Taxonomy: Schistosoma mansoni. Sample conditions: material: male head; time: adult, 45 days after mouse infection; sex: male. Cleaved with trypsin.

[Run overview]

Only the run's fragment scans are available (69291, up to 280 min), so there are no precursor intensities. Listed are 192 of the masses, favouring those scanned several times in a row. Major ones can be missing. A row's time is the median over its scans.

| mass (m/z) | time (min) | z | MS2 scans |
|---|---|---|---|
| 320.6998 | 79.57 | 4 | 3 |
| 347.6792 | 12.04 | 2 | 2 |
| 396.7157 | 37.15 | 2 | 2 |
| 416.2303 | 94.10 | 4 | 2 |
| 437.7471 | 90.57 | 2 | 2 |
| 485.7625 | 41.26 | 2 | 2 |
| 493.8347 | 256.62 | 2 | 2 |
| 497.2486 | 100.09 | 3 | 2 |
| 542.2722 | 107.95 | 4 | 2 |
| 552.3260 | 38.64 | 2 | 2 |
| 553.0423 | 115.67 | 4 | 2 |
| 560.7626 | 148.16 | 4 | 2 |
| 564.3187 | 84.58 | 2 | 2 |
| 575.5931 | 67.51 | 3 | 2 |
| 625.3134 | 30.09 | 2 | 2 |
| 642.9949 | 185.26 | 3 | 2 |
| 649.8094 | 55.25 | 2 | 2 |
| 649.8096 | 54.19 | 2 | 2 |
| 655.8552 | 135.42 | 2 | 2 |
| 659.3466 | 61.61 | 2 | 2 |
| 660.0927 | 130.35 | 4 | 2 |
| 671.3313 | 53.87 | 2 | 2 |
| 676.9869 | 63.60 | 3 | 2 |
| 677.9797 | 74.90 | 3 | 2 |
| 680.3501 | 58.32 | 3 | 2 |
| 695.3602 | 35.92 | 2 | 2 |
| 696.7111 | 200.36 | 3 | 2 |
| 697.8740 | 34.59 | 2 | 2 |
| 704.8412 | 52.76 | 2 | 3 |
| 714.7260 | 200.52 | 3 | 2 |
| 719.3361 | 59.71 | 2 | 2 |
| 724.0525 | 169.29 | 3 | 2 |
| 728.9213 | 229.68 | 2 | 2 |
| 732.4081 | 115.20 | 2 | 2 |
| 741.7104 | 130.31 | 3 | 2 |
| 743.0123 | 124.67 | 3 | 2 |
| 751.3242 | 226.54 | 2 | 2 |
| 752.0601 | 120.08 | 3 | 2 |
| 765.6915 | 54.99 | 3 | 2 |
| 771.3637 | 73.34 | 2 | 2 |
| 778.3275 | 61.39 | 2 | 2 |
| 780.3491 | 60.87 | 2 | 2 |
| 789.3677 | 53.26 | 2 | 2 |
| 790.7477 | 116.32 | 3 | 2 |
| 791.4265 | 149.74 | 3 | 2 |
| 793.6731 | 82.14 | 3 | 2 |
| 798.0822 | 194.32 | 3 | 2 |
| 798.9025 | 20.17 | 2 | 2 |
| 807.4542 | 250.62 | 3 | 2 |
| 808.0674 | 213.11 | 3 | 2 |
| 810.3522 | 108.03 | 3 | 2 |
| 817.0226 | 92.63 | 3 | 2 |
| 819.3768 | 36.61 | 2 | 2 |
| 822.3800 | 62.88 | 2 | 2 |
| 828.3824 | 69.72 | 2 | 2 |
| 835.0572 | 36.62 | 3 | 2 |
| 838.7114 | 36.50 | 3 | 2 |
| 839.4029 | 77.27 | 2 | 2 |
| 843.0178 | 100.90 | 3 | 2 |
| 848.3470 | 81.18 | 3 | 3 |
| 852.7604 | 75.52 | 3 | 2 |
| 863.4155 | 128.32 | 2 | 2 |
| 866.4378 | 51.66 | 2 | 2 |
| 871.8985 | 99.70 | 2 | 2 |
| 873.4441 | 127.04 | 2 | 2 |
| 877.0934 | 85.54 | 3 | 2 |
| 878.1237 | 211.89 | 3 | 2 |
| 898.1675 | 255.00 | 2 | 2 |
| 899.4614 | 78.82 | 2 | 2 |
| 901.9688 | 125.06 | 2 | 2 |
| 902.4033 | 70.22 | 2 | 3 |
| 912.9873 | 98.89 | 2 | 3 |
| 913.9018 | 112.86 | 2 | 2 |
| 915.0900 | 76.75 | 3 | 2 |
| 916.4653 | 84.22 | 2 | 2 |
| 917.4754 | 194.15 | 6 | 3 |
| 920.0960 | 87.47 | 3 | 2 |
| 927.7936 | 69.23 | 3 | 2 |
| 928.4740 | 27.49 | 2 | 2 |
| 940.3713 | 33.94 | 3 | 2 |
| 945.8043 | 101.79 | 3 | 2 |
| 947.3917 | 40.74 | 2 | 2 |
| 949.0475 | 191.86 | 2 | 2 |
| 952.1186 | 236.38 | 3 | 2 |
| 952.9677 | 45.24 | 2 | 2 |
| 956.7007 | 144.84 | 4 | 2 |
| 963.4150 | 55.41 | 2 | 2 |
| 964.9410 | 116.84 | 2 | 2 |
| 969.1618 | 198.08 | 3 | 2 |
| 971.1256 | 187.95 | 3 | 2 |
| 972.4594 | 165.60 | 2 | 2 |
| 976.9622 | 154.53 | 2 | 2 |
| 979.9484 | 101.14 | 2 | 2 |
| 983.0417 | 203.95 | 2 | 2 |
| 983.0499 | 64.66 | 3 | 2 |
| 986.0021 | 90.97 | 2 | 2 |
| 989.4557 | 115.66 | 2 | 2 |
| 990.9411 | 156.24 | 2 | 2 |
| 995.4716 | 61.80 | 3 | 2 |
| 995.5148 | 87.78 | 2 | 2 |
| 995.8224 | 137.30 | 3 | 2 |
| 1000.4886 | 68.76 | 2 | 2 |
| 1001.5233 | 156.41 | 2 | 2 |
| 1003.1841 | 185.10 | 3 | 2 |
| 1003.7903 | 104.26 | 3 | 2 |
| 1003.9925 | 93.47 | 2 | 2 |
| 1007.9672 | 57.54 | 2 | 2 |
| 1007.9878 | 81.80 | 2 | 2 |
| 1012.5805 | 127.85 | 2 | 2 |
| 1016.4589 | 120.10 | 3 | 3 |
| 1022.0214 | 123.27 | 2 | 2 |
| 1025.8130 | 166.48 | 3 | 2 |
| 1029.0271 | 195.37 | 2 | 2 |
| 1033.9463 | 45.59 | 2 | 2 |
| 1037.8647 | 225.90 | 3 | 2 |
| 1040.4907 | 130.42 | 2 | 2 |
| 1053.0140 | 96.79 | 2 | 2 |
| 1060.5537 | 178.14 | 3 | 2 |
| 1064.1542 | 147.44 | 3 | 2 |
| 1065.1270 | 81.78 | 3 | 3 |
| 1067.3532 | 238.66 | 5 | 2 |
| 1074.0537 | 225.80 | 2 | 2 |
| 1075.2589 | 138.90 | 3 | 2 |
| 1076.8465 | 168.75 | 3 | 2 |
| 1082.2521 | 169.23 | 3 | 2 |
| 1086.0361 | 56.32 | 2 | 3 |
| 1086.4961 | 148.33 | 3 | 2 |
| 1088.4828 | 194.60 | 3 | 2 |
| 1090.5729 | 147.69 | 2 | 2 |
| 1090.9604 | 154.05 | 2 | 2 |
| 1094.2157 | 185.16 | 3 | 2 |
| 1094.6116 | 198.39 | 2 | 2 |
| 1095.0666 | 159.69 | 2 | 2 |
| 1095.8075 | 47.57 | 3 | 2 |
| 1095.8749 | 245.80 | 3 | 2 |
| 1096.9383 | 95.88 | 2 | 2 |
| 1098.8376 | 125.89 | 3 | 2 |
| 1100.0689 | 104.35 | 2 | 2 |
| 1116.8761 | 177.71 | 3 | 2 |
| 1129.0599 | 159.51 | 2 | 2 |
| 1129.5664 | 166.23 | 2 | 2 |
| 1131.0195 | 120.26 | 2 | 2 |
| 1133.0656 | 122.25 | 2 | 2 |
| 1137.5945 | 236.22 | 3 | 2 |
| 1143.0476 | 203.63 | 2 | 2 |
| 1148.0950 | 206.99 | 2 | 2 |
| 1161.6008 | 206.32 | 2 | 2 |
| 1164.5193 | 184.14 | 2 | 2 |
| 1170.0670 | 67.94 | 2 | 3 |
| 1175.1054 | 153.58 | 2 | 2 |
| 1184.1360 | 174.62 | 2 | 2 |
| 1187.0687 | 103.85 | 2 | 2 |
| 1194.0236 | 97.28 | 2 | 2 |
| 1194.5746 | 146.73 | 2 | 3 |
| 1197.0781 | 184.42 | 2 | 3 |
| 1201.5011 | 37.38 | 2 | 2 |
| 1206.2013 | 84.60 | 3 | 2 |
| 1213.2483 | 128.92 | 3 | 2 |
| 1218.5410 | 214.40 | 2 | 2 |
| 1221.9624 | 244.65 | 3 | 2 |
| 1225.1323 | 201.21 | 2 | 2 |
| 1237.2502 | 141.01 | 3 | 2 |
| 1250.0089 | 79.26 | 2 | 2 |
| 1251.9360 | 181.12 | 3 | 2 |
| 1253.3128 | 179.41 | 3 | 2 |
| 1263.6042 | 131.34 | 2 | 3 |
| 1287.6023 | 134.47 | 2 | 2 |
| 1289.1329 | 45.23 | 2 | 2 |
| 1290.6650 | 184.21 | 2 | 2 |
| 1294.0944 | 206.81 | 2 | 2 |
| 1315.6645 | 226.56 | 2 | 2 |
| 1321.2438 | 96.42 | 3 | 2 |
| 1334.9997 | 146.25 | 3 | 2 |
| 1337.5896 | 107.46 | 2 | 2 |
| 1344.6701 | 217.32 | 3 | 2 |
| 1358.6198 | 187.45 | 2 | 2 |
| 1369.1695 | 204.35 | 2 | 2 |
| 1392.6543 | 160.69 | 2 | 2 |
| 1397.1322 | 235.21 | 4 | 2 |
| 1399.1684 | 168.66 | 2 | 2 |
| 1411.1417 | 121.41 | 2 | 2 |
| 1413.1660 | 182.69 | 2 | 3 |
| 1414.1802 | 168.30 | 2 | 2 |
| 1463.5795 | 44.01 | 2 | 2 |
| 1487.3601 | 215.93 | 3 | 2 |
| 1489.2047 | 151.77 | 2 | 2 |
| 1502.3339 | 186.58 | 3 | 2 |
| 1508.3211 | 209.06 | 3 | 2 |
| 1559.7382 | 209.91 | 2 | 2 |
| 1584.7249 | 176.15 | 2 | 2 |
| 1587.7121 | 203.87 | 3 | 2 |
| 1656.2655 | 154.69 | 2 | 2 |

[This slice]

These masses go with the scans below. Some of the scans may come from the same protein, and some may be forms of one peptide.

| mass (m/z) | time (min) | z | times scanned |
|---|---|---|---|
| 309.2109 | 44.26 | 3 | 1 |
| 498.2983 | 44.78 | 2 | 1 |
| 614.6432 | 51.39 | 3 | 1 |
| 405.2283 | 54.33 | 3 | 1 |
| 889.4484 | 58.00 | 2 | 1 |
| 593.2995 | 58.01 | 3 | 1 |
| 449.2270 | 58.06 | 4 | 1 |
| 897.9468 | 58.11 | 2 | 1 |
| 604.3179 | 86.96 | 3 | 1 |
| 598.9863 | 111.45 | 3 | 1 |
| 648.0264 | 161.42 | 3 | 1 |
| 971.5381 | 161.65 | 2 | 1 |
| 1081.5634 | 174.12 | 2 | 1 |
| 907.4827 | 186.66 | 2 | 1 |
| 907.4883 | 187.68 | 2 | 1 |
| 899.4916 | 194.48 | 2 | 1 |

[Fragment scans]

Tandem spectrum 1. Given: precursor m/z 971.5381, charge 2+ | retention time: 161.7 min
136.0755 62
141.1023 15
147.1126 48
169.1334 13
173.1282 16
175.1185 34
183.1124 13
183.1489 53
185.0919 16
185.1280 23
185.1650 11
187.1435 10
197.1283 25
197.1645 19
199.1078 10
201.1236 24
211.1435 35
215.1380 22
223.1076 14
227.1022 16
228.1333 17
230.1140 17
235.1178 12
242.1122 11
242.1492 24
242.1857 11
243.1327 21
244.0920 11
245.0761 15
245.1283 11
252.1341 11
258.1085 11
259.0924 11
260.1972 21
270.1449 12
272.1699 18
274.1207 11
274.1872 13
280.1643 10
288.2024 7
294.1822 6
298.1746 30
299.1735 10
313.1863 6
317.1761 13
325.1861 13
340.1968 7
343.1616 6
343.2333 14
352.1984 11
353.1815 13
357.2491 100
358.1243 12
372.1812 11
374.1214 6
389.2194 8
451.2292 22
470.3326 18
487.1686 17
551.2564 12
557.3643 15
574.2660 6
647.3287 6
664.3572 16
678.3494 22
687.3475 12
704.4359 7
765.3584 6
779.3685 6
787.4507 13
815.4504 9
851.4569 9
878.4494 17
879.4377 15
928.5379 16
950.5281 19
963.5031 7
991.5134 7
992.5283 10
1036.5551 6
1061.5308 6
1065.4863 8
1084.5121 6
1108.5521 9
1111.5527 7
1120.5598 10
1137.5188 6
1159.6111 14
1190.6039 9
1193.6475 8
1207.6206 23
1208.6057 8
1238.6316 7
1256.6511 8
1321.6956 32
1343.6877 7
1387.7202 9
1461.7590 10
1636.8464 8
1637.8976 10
Interpretation: KITTLEEIYM[Oxidation]FSLPIK - 99%
Peak labels: y1 +K 147.1126, y2 +I 260.1972, y3 +P 357.2491, y4 +L 470.3326, y6 +FS 704.4359, y10 1256.6511, b2 +KI 242.1857, b3 +T 343.2333, b5 +TL 557.3643, b7 +EE 815.4504, b8 +I 928.5379, b10 +YM[Oxidation] 1238.6316, y8-CH4SO 950.5281, y11-CH4SO 1321.6956, a7 787.4507, int. SLP-H2O 280.1643, int. SLP 298.1746, Y immonium 136.0755

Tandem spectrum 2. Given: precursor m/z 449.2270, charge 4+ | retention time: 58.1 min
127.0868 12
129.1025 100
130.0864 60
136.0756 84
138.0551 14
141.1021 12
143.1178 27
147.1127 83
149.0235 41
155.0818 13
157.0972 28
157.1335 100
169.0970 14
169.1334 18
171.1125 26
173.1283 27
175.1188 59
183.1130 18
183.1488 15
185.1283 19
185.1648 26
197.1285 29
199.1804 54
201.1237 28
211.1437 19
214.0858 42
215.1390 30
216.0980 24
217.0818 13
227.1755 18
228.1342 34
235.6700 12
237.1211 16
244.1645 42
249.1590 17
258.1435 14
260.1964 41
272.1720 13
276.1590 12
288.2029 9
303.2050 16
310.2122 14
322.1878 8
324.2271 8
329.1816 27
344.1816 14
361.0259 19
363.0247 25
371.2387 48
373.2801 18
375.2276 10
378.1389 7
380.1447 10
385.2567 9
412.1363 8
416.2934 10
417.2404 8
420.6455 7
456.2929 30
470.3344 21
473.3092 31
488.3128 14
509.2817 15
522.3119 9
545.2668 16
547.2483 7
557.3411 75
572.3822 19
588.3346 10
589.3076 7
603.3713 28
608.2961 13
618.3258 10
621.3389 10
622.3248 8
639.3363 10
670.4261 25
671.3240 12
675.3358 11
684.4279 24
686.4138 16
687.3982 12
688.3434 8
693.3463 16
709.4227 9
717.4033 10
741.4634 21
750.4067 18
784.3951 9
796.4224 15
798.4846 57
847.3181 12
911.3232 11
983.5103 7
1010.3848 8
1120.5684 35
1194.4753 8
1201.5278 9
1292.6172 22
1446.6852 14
Interpretation: AIVAM[Oxidation]GDHNC[Carbamidomethyl]HVGLGVK - 99%
Peak labels: y1 +K 147.1127, y3 +GV 303.2050, y5 +GL 473.3092, y6 +V 572.3822, y9 +NC[Carbamidomethyl]H 983.5103, y10 +H 1120.5684, y12 +GD 1292.6172, b2 +AI 185.1283, y1-H2O 129.1025, y1-NH3 130.0864, y14-CH4SO 1446.6852, a2 157.1335
Another precursor seems to contribute: VGALTALPR/2 at m/z 449.28, with b2 157.0972, y1 175.1188, b3 228.1342, y2 272.1720, y3 385.2567, y4 456.2929, y5 557.3411, y6 670.4261, y7 741.4634, y8 798.4846

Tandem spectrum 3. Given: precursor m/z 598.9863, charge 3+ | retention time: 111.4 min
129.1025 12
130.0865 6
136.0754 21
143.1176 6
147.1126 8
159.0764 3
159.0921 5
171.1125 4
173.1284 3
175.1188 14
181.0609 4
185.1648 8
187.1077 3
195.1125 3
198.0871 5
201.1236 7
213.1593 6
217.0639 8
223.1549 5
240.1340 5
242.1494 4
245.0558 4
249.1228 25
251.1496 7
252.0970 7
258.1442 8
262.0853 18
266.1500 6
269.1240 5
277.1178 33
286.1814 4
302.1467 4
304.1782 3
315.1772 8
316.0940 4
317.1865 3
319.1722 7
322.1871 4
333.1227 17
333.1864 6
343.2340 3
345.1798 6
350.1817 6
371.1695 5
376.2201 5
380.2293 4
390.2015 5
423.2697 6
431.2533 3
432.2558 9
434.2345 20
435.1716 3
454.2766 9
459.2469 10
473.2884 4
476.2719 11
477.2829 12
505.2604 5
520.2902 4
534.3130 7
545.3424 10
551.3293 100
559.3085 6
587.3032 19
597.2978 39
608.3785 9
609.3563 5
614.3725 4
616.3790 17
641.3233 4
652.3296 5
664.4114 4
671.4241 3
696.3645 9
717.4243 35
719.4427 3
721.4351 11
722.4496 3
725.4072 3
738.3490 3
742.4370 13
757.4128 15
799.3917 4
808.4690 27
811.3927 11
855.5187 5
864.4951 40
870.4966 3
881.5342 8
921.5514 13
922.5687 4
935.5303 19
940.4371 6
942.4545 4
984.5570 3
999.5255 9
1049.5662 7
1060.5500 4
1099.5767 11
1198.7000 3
Interpretation: KLLQMAGIEDVYTSAR - 99%
Peak labels: y1 +R 175.1188, y3 +SA 333.1864, y4 +T 434.2345, y5 +Y 597.2978, y6 +V 696.3645, y7 +D 811.3927, y8 +E 940.4371, b5 614.3725, b7 +AG 742.4370, b8 +I 855.5187, b9 +E 984.5570, b10 +D 1099.5767, y3-H2O 315.1772, b7-NH3 725.4072, Y immonium 136.0754
Another precursor seems to contribute: HLAHQLGLEFFEASAK/3 at m/z 599.98, with y1 147.1126, b2 251.1496, b3 322.1871, y4 376.2201, b4 459.2469, y5 505.2604, b5 587.3032, y6 652.3296, b7 757.4128, y7 799.3917, b8 870.4966

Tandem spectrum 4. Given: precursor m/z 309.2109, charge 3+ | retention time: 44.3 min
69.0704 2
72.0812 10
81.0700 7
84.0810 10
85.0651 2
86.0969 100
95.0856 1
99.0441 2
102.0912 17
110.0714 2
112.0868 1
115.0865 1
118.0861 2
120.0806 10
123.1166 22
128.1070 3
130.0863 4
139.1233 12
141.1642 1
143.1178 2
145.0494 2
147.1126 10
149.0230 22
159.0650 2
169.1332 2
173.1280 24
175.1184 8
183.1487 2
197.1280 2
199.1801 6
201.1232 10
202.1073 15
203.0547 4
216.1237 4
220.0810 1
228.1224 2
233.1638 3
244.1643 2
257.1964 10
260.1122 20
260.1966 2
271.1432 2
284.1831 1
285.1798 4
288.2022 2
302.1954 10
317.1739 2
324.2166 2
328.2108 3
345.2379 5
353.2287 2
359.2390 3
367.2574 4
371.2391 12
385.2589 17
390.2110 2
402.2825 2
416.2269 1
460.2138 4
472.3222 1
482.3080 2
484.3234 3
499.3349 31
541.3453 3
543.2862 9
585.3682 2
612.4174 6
Interpretation: LSIIPVRK - 98%
Peak labels: y1 +K 147.1126, y3 +VR 402.2825, y4 +P 499.3349, y5 +I 612.4174, b2 +LS 201.1232, y1-NH3 130.0863, y3-NH3 385.2589, y4-NH3 482.3080, a2 173.1280, int. PV-CO 169.1332, int. PV 197.1280, int. PVR 353.2287, V immonium 72.0812, K-NH3 immonium 84.0810, L/I immonium 86.0969, R-NH3 immonium 112.0868

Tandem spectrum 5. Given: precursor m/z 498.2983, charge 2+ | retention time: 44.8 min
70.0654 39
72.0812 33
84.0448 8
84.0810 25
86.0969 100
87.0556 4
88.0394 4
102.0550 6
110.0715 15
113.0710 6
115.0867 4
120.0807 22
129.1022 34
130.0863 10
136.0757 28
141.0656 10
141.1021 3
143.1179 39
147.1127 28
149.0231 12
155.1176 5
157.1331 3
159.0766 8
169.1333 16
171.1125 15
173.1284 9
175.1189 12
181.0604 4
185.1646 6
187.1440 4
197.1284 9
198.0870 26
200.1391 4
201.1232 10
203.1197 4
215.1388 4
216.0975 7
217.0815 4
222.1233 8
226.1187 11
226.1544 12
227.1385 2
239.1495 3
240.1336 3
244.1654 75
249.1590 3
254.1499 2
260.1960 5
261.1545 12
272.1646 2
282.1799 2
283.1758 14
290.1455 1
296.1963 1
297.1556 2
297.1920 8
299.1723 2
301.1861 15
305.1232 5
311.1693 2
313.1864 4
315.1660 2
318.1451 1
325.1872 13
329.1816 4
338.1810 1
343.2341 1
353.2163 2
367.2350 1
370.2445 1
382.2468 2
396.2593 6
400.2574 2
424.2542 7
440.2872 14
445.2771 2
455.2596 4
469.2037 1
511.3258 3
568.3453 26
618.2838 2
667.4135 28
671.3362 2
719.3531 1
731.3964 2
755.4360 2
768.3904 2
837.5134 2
Interpretation: GTGIVGAPVPK - 99%
Peak labels: y1 +K 147.1127, y2 +P 244.1654, y3 +V 343.2341, y4 +P 440.2872, y5 +A 511.3258, y6 +G 568.3453, y7 +V 667.4135, y9 +GI 837.5134, b2 +GT 159.0766, b3 +G 216.0975, b4 +I 329.1816, y1-H2O 129.1022, y1-NH3 130.0863, y2-H2O 226.1544, y2-NH3 227.1385, b2-H2O 141.0656, b3-H2O 198.0870, b4-H2O 311.1693, a4 301.1861, int. GI-CO 143.1179, int. PV-CO 169.1333, int. GI 171.1125, int. PV 197.1284, int. GAP 226.1187, int. VGAP 325.1872, P immonium 70.0654, V immonium 72.0812, K-NH3 immonium 84.0810, L/I immonium 86.0969

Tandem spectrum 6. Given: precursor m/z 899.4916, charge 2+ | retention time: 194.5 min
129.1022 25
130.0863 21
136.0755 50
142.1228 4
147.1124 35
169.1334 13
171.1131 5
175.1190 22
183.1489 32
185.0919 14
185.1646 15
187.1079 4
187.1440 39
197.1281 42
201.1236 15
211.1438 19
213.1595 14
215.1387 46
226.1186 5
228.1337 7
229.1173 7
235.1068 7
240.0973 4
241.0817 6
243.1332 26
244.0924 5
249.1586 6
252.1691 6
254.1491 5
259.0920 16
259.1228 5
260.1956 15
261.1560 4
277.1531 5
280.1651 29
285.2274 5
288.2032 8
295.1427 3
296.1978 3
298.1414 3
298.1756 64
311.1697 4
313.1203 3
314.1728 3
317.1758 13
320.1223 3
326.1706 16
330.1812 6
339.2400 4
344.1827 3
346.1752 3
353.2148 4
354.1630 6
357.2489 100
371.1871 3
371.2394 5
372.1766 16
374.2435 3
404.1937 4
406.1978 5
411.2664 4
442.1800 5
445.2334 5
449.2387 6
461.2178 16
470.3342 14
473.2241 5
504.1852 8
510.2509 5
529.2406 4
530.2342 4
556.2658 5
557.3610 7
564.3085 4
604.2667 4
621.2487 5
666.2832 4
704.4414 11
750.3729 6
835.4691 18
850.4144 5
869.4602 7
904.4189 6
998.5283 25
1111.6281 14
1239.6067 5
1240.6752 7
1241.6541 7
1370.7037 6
Against scan 1, this peptide measures about 144.09 Da lighter. The peaks in common include that scan's y1, y2, y3, y4 and y6.
Interpretation: ITTLEEIYMFSLPIK - 99%
Peak labels: y1 +K 147.1124, y2 +I 260.1956, y3 +P 357.2489, y4 +L 470.3342, y5 +S 557.3610, y6 +F 704.4414, y7 +M 835.4691, y8 +Y 998.5283, y9 +I 1111.6281, y10 +E 1240.6752, b2 +IT 215.1387, y1-H2O 129.1022, y1-NH3 130.0863, y3-H2O 339.2400, b2-H2O 197.1281, b3-H2O 298.1756, b4-H2O 411.2664, a2 187.1440, int. LP-CO 183.1489, int. SL 201.1236, int. LP 211.1438, int. FS 235.1068, int. EE-H2O 241.0817, int. LE 243.1332, int. IY-CO 249.1586, int. EE 259.0920, int. IY 277.1531, int. TLE-H2O 326.1706, int. TLE 344.1827, int. LEE-H2O 354.1630, int. LEE 372.1766, int. EIY 406.1978, int. YMF 442.1800, int. TLEE 473.2241, Y immonium 136.0755

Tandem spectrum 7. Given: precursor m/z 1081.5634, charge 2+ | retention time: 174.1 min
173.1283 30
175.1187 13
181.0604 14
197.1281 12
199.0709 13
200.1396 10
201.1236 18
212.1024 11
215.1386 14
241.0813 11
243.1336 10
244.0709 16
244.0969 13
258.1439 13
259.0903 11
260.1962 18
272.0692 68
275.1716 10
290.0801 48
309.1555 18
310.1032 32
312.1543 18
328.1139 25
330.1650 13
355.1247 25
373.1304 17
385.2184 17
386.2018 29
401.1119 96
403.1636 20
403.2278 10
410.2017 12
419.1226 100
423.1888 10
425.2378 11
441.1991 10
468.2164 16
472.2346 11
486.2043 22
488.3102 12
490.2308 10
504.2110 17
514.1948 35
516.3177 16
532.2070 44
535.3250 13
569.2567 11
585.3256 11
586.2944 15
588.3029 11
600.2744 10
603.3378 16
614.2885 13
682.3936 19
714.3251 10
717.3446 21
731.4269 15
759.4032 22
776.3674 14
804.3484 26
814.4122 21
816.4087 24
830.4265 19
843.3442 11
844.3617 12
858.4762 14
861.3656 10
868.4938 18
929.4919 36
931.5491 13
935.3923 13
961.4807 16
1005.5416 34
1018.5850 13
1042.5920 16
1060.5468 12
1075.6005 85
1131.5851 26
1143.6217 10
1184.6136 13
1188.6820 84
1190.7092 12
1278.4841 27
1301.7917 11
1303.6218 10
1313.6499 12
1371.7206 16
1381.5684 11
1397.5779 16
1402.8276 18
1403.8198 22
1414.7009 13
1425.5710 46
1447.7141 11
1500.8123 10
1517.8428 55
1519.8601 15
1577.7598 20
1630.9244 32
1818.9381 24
Interpretation: EC[Carbamidomethyl]EIIDTILGSSLKDEVLK - 99%
Peak labels: y2 +LK 260.1962, y4 +EV 488.3102, y5 +D 603.3378, y6 +K 731.4269, y8 +SL 931.5491, y9 +S 1018.5850, y10 +G 1075.6005, y11 +L 1188.6820, y13 +TI 1402.8276, y14 +D 1517.8428, y15 +I 1630.9244, b2 +EC[Carbamidomethyl] 290.0801, b3 +E 419.1226, b4 +I 532.2070, b7 +IDT 861.3656, y5-H2O 585.3256, y14-NH3 1500.8123, b2-H2O 272.0692, b3-H2O 401.1119, b4-H2O 514.1948, b7-H2O 843.3442, a4 504.2110, int. LGS 258.1439, int. IDT-H2O 312.1543, int. IDT 330.1650, int. C[Carbamidomethyl]EI 403.1636, y13 M+1 1403.8198
Another precursor seems to contribute: SITSDYHMDNNFPPNTGFTVFVNEIQQK/3 at m/z 1081.84, with b2 201.1236, y2 275.1716, y3 403.2278, y4 516.3177, y6 759.4032, b7 804.3484, b8 935.3923, y8 1005.5416, b12 1425.5710, y16 1818.9381

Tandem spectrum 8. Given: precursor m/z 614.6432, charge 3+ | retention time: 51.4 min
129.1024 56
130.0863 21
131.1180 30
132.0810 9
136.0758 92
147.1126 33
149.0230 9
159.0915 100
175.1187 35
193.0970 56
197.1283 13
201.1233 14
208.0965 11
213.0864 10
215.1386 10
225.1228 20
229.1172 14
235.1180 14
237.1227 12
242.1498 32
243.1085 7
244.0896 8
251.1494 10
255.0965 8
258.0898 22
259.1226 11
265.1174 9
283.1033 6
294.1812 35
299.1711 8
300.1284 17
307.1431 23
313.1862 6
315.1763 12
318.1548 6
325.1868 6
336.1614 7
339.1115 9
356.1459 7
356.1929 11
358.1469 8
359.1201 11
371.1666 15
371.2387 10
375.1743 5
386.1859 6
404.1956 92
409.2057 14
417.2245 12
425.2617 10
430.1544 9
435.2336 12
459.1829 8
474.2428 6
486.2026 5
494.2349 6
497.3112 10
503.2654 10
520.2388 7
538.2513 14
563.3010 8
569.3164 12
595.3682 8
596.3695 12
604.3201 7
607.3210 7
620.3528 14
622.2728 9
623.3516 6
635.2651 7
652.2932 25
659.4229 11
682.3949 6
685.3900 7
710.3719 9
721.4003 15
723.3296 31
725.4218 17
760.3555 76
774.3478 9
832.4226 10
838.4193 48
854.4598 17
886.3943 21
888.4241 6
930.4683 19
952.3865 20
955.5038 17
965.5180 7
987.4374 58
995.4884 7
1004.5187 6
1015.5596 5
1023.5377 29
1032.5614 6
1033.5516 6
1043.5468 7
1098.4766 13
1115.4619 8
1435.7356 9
Interpretation: GYWGNQIGKPHTVPC[Carbamidomethyl]K - 99%
Peak labels: y1 +K 147.1126, y2 +C[Carbamidomethyl] 307.1431, y3 +P 404.1956, y4 +V 503.2654, y5 +T 604.3201, y7 +PH 838.4193, y9 +GK 1023.5377, y13 1435.7356, y1-H2O 129.1024, y1-NH3 130.0863, y3-H2O 386.1859, b9-NH3 2+ 494.2349, a2 193.0970, int. QIG 299.1711, int. GNQ 300.1284, int. NQI 356.1929, int. PHTV 435.2336, Y immonium 136.0758, W immonium 159.0915
Another precursor seems to contribute: LQTYANEDFK/2 at m/z 614.80, with b2 242.1498, y2 294.1812, y3 409.2057, y4 538.2513, y5 652.2932, y6 723.3296, y7 886.3943, y8 987.4374

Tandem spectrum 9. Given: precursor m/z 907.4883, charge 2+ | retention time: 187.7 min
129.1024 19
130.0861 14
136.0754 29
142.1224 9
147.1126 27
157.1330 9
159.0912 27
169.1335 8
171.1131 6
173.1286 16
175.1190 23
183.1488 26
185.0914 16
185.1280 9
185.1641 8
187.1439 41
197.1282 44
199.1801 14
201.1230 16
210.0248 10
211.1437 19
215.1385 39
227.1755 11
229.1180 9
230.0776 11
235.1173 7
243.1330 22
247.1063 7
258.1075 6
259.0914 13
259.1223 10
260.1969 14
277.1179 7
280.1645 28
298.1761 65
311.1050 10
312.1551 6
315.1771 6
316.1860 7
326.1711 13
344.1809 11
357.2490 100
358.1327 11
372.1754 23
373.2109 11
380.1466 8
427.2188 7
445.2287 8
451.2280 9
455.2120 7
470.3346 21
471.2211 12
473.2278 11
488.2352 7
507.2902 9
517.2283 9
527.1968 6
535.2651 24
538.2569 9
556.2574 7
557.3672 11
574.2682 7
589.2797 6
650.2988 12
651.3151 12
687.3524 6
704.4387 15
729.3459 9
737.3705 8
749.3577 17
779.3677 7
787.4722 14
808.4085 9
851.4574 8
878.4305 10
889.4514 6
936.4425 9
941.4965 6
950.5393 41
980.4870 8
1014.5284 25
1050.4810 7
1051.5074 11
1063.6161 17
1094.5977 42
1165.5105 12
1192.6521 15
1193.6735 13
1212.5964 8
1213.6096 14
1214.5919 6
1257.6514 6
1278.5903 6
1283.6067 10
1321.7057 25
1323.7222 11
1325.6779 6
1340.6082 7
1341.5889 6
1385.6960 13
Compared with scan 6, this peptide measures about 15.99 Da heavier. Shared peaks include that scan's b2, y1, y2, y3, y4, y5 and y6. Moved by the same mass: that scan's y7 to 851.4574, y8 to 1014.5284.
Interpretation: ITTLEEIYM[Oxidation]FSLPIK - 99%
Peak labels: y1 +K 147.1126, y2 +I 260.1969, y3 +P 357.2490, y4 +L 470.3346, y5 +S 557.3672, y6 +F 704.4387, y7 +M[Oxidation] 851.4574, y8 +Y 1014.5284, y11 +EEI 1385.6960, b2 +IT 215.1385, b3 +T 316.1860, b6 +LEE 687.3524, y1-H2O 129.1024, y1-NH3 130.0861, y7-CH4SO 787.4722, y8-CH4SO 950.5393, y9-CH4SO 1063.6161, y10-CH4SO 1192.6521, y11-CH4SO 1321.7057, b2-H2O 197.1282, b3-H2O 298.1761, a2 187.1439, int. TLE-H2O 326.1711, int. TLE 344.1809, int. LEE 372.1754, int. TTLE 445.2287, Y immonium 136.0754

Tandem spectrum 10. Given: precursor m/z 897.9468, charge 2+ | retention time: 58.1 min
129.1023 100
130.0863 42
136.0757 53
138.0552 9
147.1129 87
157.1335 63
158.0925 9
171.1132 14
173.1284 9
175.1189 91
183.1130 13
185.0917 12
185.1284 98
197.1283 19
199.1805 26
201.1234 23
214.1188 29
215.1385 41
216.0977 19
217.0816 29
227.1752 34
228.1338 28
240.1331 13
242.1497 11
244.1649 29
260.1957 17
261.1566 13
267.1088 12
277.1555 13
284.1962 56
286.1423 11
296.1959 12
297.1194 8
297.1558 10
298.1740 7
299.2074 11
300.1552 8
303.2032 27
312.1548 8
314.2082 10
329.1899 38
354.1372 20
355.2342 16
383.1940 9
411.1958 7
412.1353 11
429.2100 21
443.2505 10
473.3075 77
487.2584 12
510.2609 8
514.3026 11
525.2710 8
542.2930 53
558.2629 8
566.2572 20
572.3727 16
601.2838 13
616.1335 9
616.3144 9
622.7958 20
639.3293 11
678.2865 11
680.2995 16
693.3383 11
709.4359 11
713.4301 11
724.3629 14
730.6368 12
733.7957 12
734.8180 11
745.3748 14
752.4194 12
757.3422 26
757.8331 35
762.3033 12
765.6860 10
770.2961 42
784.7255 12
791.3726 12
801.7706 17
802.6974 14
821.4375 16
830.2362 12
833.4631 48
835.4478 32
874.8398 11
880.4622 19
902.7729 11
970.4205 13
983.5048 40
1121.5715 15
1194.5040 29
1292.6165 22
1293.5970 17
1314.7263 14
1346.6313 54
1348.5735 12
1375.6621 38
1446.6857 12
Interpretation: AIVAM[Oxidation]GDHNC[Carbamidomethyl]HVGLGVK via the M+1 peak - 99%
Peak labels: y1 +K 147.1129, y3 +GV 303.2032, y5 +GL 473.3075, y6 +V 572.3727, y7 +H 709.4359, y9 +NC[Carbamidomethyl] 983.5048, y12 +GDH 1292.6165, b2 +AI 185.1284, b3 +V 284.1962, b4 +A 355.2342, y1-H2O 129.1023, y1-NH3 130.0863, y13-CH4SO 1375.6621, y14-CH4SO 1446.6857, a2 157.1335, int. GLG 228.1338

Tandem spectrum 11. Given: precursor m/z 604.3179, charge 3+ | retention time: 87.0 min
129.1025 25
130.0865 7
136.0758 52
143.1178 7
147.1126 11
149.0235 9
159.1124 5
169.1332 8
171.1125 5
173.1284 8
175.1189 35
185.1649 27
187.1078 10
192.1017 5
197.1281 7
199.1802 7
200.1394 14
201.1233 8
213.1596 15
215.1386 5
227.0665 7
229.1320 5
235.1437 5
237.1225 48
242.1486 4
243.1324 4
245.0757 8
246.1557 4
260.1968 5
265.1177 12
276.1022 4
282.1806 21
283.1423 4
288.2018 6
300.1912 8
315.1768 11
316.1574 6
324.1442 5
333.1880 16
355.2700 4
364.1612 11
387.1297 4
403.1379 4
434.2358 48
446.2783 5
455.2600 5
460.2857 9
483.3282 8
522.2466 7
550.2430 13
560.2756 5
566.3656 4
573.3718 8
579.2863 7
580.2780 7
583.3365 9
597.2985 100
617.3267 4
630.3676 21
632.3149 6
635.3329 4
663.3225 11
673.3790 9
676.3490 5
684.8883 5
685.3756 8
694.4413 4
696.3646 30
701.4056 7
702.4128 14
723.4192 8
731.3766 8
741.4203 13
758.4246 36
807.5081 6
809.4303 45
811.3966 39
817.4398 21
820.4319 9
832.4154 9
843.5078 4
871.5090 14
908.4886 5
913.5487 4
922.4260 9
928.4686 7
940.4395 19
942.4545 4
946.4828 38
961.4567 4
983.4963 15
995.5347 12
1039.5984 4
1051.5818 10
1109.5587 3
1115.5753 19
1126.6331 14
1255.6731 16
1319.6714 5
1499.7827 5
Relative to scan 3, this peptide measures about 15.99 Da heavier. The peaks in common include that scan's y1, y3, y4, y5, y6, y7 and y8. Shifted by that mass: that scan's b5 to 630.3676, b7 to 758.4246, b8 to 871.5090, b10 to 1115.5753.
Interpretation: KLLQM[Oxidation]AGIEDVYTSAR - 99%
Peak labels: y1 +R 175.1189, y2 +A 246.1557, y3 +S 333.1880, y4 +T 434.2358, y5 +Y 597.2985, y6 +V 696.3646, y7 +D 811.3966, y8 +E 940.4395, b3 +KLL 355.2700, b4 +Q 483.3282, b5 +M[Oxidation] 630.3676, b6 +A 701.4056, b7 +G 758.4246, b8 +I 871.5090, b10 +ED 1115.5753, y2-NH3 229.1320, y3-H2O 315.1768, y5-H2O 579.2863, y5-NH3 580.2780, y8-H2O 922.4260, b3-H2O 2+ 169.1332, b5-CH4SO 566.3656, b8-CH4SO 807.5081, b10-CH4SO 1051.5818, a8 843.5078, int. GI-CO 143.1178, int. GI 171.1125, int. IE-CO 215.1386, int. ED-H2O 227.0665, int. YT-CO 237.1225, int. LQ 242.1486, int. IE 243.1324, int. ED 245.0757, int. YT 265.1177, int. QM[Oxidation] 276.1022, Y immonium 136.0758

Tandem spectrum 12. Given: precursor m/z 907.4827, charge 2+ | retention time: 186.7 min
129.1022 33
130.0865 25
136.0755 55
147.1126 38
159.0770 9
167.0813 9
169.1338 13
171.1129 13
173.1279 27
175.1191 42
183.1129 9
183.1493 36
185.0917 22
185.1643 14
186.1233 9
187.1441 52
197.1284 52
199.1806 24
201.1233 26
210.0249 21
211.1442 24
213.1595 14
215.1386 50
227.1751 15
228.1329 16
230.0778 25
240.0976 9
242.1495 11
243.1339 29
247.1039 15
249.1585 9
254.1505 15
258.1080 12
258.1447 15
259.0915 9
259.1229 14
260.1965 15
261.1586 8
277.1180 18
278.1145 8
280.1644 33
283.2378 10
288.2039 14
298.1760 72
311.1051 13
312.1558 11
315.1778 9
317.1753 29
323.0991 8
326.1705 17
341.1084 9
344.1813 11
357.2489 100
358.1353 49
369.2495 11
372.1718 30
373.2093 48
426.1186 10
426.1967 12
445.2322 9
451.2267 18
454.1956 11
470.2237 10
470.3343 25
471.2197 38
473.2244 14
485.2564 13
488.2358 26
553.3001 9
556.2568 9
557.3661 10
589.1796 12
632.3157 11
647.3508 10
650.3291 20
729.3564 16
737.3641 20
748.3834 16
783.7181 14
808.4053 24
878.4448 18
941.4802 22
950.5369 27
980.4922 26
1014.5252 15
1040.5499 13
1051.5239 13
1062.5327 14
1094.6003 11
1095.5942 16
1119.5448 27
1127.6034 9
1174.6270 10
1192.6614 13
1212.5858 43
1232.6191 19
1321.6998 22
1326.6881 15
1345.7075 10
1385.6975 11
The same precursor as scan 9. Recurring here: scan 9's b2, y1, y2, y3, y4, y5, y8 and y11.
Interpretation: ITTLEEIYM[Oxidation]FSLPIK - 99%
Peak labels: y1 +K 147.1126, y2 +I 260.1965, y3 +P 357.2489, y4 +L 470.3343, y5 +S 557.3661, y8 +YM[Oxidation]F 1014.5252, y11 +EEI 1385.6975, b2 +IT 215.1386, y1-H2O 129.1022, y1-NH3 130.0865, y8-CH4SO 950.5369, y10-CH4SO 1192.6614, y11-CH4SO 1321.6998, b2-H2O 197.1284, b3-H2O 298.1760, a2 187.1441, int. TLE-H2O 326.1705, int. TLE 344.1813, int. TLEE 473.2244, int. LEEI 485.2564, Y immonium 136.0755
Another precursor seems to contribute: DNQILIGWQFIDPEK/2 at m/z 908.46, with b2 230.0778, b3 358.1353, y3 373.2093, b4 471.2197, y4 488.2358, y6 748.3834, y9 1119.5448, y11 1345.7075

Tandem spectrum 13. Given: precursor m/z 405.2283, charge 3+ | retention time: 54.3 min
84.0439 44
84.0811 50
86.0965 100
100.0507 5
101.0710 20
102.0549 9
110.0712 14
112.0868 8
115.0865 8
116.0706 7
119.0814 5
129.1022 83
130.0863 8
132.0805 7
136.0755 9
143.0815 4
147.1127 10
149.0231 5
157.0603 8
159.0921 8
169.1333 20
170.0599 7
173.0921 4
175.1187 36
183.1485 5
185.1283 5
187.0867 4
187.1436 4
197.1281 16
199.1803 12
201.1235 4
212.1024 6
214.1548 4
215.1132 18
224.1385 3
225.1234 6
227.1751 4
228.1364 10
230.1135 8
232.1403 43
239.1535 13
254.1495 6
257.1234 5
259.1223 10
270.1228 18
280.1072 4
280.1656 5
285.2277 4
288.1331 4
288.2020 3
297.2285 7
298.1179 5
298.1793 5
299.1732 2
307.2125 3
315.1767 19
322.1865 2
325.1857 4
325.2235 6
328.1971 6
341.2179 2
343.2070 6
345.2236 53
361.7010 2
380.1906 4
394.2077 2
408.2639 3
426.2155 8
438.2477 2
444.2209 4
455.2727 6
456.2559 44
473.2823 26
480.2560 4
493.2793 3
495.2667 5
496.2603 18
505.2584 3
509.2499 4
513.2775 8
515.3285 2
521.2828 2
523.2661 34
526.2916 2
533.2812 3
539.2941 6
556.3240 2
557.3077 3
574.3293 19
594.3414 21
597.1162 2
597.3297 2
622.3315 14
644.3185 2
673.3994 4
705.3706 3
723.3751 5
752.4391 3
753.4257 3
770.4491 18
Interpretation: EWKPVTQLGR - 99%
Peak labels: y1 +R 175.1187, y2 +G 232.1403, y3 +L 345.2236, y4 +Q 473.2823, y5 +T 574.3293, y6 +V 673.3994, y7 +P 770.4491, b3 +EWK 444.2209, y2-NH3 215.1132, y3-NH3 328.1971, y4-H2O 455.2727, y4-NH3 456.2559, y5-H2O 556.3240, y5-NH3 557.3077, y7-H2O 752.4391, y7-NH3 753.4257, b2-H2O 298.1179, b3-H2O 426.2155, b4-H2O 523.2661, b5-H2O 622.3315, b6-H2O 723.3751, a1 102.0549, a2 288.1331, int. PV-CO 169.1333, int. PV 197.1281, int. VT 201.1235, int. TQ-H2O 212.1024, int. TQ 230.1135, int. QLG 299.1732, int. KPV 325.2235, E-H2O immonium 84.0439, K-NH3 immonium 84.0811, L/I immonium 86.0965, Q immonium 101.0710, R-NH3 immonium 112.0868, W immonium 159.0921

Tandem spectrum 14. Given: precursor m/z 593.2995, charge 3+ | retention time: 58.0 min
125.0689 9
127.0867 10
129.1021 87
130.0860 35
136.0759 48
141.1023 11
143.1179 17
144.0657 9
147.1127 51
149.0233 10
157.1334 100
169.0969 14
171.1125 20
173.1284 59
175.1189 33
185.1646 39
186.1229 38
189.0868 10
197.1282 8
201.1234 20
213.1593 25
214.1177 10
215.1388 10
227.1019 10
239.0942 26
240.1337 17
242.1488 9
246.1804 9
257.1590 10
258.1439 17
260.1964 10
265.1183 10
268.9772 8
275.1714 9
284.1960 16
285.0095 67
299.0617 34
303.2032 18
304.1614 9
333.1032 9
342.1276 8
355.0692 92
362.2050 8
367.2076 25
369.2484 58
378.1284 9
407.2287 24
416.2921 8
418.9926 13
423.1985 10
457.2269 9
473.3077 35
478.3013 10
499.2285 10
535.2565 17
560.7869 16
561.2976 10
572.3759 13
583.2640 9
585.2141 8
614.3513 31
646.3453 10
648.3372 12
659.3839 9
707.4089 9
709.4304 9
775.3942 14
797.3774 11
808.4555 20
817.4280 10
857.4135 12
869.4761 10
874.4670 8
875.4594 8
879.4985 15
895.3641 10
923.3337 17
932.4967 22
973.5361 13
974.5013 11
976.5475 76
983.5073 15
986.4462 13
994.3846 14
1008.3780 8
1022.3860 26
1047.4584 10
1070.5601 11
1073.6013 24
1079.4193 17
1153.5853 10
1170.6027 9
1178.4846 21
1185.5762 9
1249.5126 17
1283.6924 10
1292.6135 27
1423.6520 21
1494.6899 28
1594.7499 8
Relative to scan 2, the neutral mass is about 16.00 Da lighter. Recurring here: that scan's y1, y3, y5, y6, y9 and y12.
Interpretation: AIVAMGDHNC[Carbamidomethyl]HVGLGVK - 99%
Peak labels: y1 +K 147.1127, y2 +V 246.1804, y3 +G 303.2032, y5 +GL 473.3077, y6 +V 572.3759, y7 +H 709.4304, y9 +NC[Carbamidomethyl] 983.5073, y10 2+ +H 560.7869, y12 +GD 1292.6135, y13 +M 1423.6520, y14 +A 1494.6899, y15 2+ +V 797.3774, b3 +AIV 284.1960, y1-H2O 129.1021, y1-NH3 130.0860, a2 157.1334

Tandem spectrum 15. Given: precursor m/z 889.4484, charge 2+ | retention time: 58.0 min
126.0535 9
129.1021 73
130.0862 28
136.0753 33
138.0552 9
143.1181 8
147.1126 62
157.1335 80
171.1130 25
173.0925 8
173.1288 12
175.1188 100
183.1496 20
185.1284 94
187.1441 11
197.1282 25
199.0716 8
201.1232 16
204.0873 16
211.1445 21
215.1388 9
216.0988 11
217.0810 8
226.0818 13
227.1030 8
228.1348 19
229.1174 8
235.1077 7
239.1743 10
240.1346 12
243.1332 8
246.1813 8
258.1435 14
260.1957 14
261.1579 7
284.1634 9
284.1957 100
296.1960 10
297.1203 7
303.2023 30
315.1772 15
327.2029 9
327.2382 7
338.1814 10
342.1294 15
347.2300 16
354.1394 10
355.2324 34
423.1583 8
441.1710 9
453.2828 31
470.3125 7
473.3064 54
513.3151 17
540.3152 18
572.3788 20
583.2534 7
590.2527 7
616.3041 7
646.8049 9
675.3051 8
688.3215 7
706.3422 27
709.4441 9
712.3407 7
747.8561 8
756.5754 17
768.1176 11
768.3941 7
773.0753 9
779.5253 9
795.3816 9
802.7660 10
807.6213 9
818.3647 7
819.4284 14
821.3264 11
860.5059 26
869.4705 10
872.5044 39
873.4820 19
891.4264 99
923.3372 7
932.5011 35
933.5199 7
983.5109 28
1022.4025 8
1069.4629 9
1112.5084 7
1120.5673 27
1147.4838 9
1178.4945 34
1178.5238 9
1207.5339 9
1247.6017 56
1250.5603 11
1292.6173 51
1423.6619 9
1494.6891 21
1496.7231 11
The same neutral mass as scan 14, in a different charge state and at about the same time. Recurring here: that scan's y3, y5, y6, y7, y9, y12, y13 and y14.
Interpretation: AIVAMGDHNC[Carbamidomethyl]HVGLGVK - 99%
Peak labels: y1 +K 147.1126, y2 +V 246.1813, y3 +G 303.2023, y5 +GL 473.3064, y6 +V 572.3788, y7 +H 709.4441, y8 +C[Carbamidomethyl] 869.4705, y9 +N 983.5109, y10 +H 1120.5673, y12 +GD 1292.6173, y12 2+ 646.8049, y13 +M 1423.6619, y13 2+ 712.3407, y14 +A 1494.6891, y14 2+ 747.8561, b2 +AI 185.1284, b3 +V 284.1957, b4 +A 355.2324, b8 795.3816, b10 +NC[Carbamidomethyl] 1069.4629, y1-H2O 129.1021, y1-NH3 130.0862, b9-H2O 891.4264, a2 157.1335, a4 327.2382, int. VA-CO 143.1181, int. VA 171.1130, int. GLG 228.1348, int. VGLG 327.2029

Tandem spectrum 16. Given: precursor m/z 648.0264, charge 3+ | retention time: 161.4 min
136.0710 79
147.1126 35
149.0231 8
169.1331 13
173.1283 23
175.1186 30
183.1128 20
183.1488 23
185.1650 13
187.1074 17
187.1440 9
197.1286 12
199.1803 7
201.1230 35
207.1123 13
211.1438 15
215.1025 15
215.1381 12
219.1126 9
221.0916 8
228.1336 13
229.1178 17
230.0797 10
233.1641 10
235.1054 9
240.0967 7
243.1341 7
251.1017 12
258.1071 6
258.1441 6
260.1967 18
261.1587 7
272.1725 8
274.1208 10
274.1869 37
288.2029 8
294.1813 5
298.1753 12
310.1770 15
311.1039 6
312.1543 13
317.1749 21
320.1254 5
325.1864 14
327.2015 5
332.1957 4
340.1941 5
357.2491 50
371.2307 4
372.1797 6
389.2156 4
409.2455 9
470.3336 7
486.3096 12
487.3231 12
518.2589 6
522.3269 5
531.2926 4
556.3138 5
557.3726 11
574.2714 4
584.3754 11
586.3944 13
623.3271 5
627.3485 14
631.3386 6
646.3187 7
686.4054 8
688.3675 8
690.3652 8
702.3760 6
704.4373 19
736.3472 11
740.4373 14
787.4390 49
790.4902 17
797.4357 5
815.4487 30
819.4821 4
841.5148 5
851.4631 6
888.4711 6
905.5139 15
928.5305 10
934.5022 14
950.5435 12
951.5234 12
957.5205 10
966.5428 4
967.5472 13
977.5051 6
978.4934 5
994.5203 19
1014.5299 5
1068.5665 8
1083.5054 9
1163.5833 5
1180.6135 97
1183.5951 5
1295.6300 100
Same neutral mass as scan 1, at another charge and at about the same time. Recurring here: that scan's b7, b8, y1, y2, y3, y4 and y6.
Interpretation: KITTLEEIYM[Oxidation]FSLPIK - 90%
Peak labels: y1 +K 147.1126, y2 +I 260.1967, y3 +P 357.2491, y4 +L 470.3336, y6 +FS 704.4373, y7 +M[Oxidation] 851.4631, y8 +Y 1014.5299, b6 686.4054, b7 +E 815.4487, b8 +I 928.5305, b7-H2O 797.4357

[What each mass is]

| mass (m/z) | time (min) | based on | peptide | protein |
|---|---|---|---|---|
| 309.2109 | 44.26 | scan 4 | LSIIPVRK | Small ribosomal subunit protein uS5 (G4VH46) |
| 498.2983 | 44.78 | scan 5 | GTGIVGAPVPK | Small ribosomal subunit protein uS5 (G4VH46) |
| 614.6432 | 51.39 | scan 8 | GYWGNQIGKPHTVPC[Carbamidomethyl]K | Small ribosomal subunit protein uS5 (G4VH46) |
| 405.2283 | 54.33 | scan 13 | EWKPVTQLGR | Small ribosomal subunit protein uS5 (G4VH46) |
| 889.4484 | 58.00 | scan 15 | AIVAMGDHNC[Carbamidomethyl]HVGLGVK | Small ribosomal subunit protein uS5 (G4VH46) |
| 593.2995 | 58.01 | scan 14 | AIVAMGDHNC[Carbamidomethyl]HVGLGVK | Small ribosomal subunit protein uS5 (G4VH46) |
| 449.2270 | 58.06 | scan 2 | AIVAM[Oxidation]GDHNC[Carbamidomethyl]HVGLGVK | Small ribosomal subunit protein uS5 (G4VH46) |
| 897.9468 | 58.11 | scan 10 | AIVAM[Oxidation]GDHNC[Carbamidomethyl]HVGLGVK via the M+1 peak | Small ribosomal subunit protein uS5 (G4VH46) |
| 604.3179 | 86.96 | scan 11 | KLLQM[Oxidation]AGIEDVYTSAR | Small ribosomal subunit protein uS5 (G4VH46) |
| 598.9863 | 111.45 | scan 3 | KLLQMAGIEDVYTSAR | Small ribosomal subunit protein uS5 (G4VH46) |
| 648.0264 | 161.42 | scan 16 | KITTLEEIYM[Oxidation]FSLPIK | Small ribosomal subunit protein uS5 (G4VH46) |
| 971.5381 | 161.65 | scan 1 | KITTLEEIYM[Oxidation]FSLPIK | Small ribosomal subunit protein uS5 (G4VH46) |
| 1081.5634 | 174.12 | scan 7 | EC[Carbamidomethyl]EIIDTILGSSLKDEVLK | Small ribosomal subunit protein uS5 (G4VH46) |
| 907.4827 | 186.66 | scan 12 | ITTLEEIYM[Oxidation]FSLPIK | Small ribosomal subunit protein uS5 (G4VH46) |
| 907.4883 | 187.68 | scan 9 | ITTLEEIYM[Oxidation]FSLPIK | Small ribosomal subunit protein uS5 (G4VH46) |
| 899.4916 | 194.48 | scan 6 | ITTLEEIYMFSLPIK | Small ribosomal subunit protein uS5 (G4VH46) |

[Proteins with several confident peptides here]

- Scans 1, 2, 3, 4, 5, 6, 7, 8, 9, 10, 11, 12, 13, 14, 15 and 16: 9 peptides of Small ribosomal subunit protein uS5 (G4VH46). These scans cover residues 40-49, 55-89, 107-123, 141-164 and 182-208 of its 261 residues.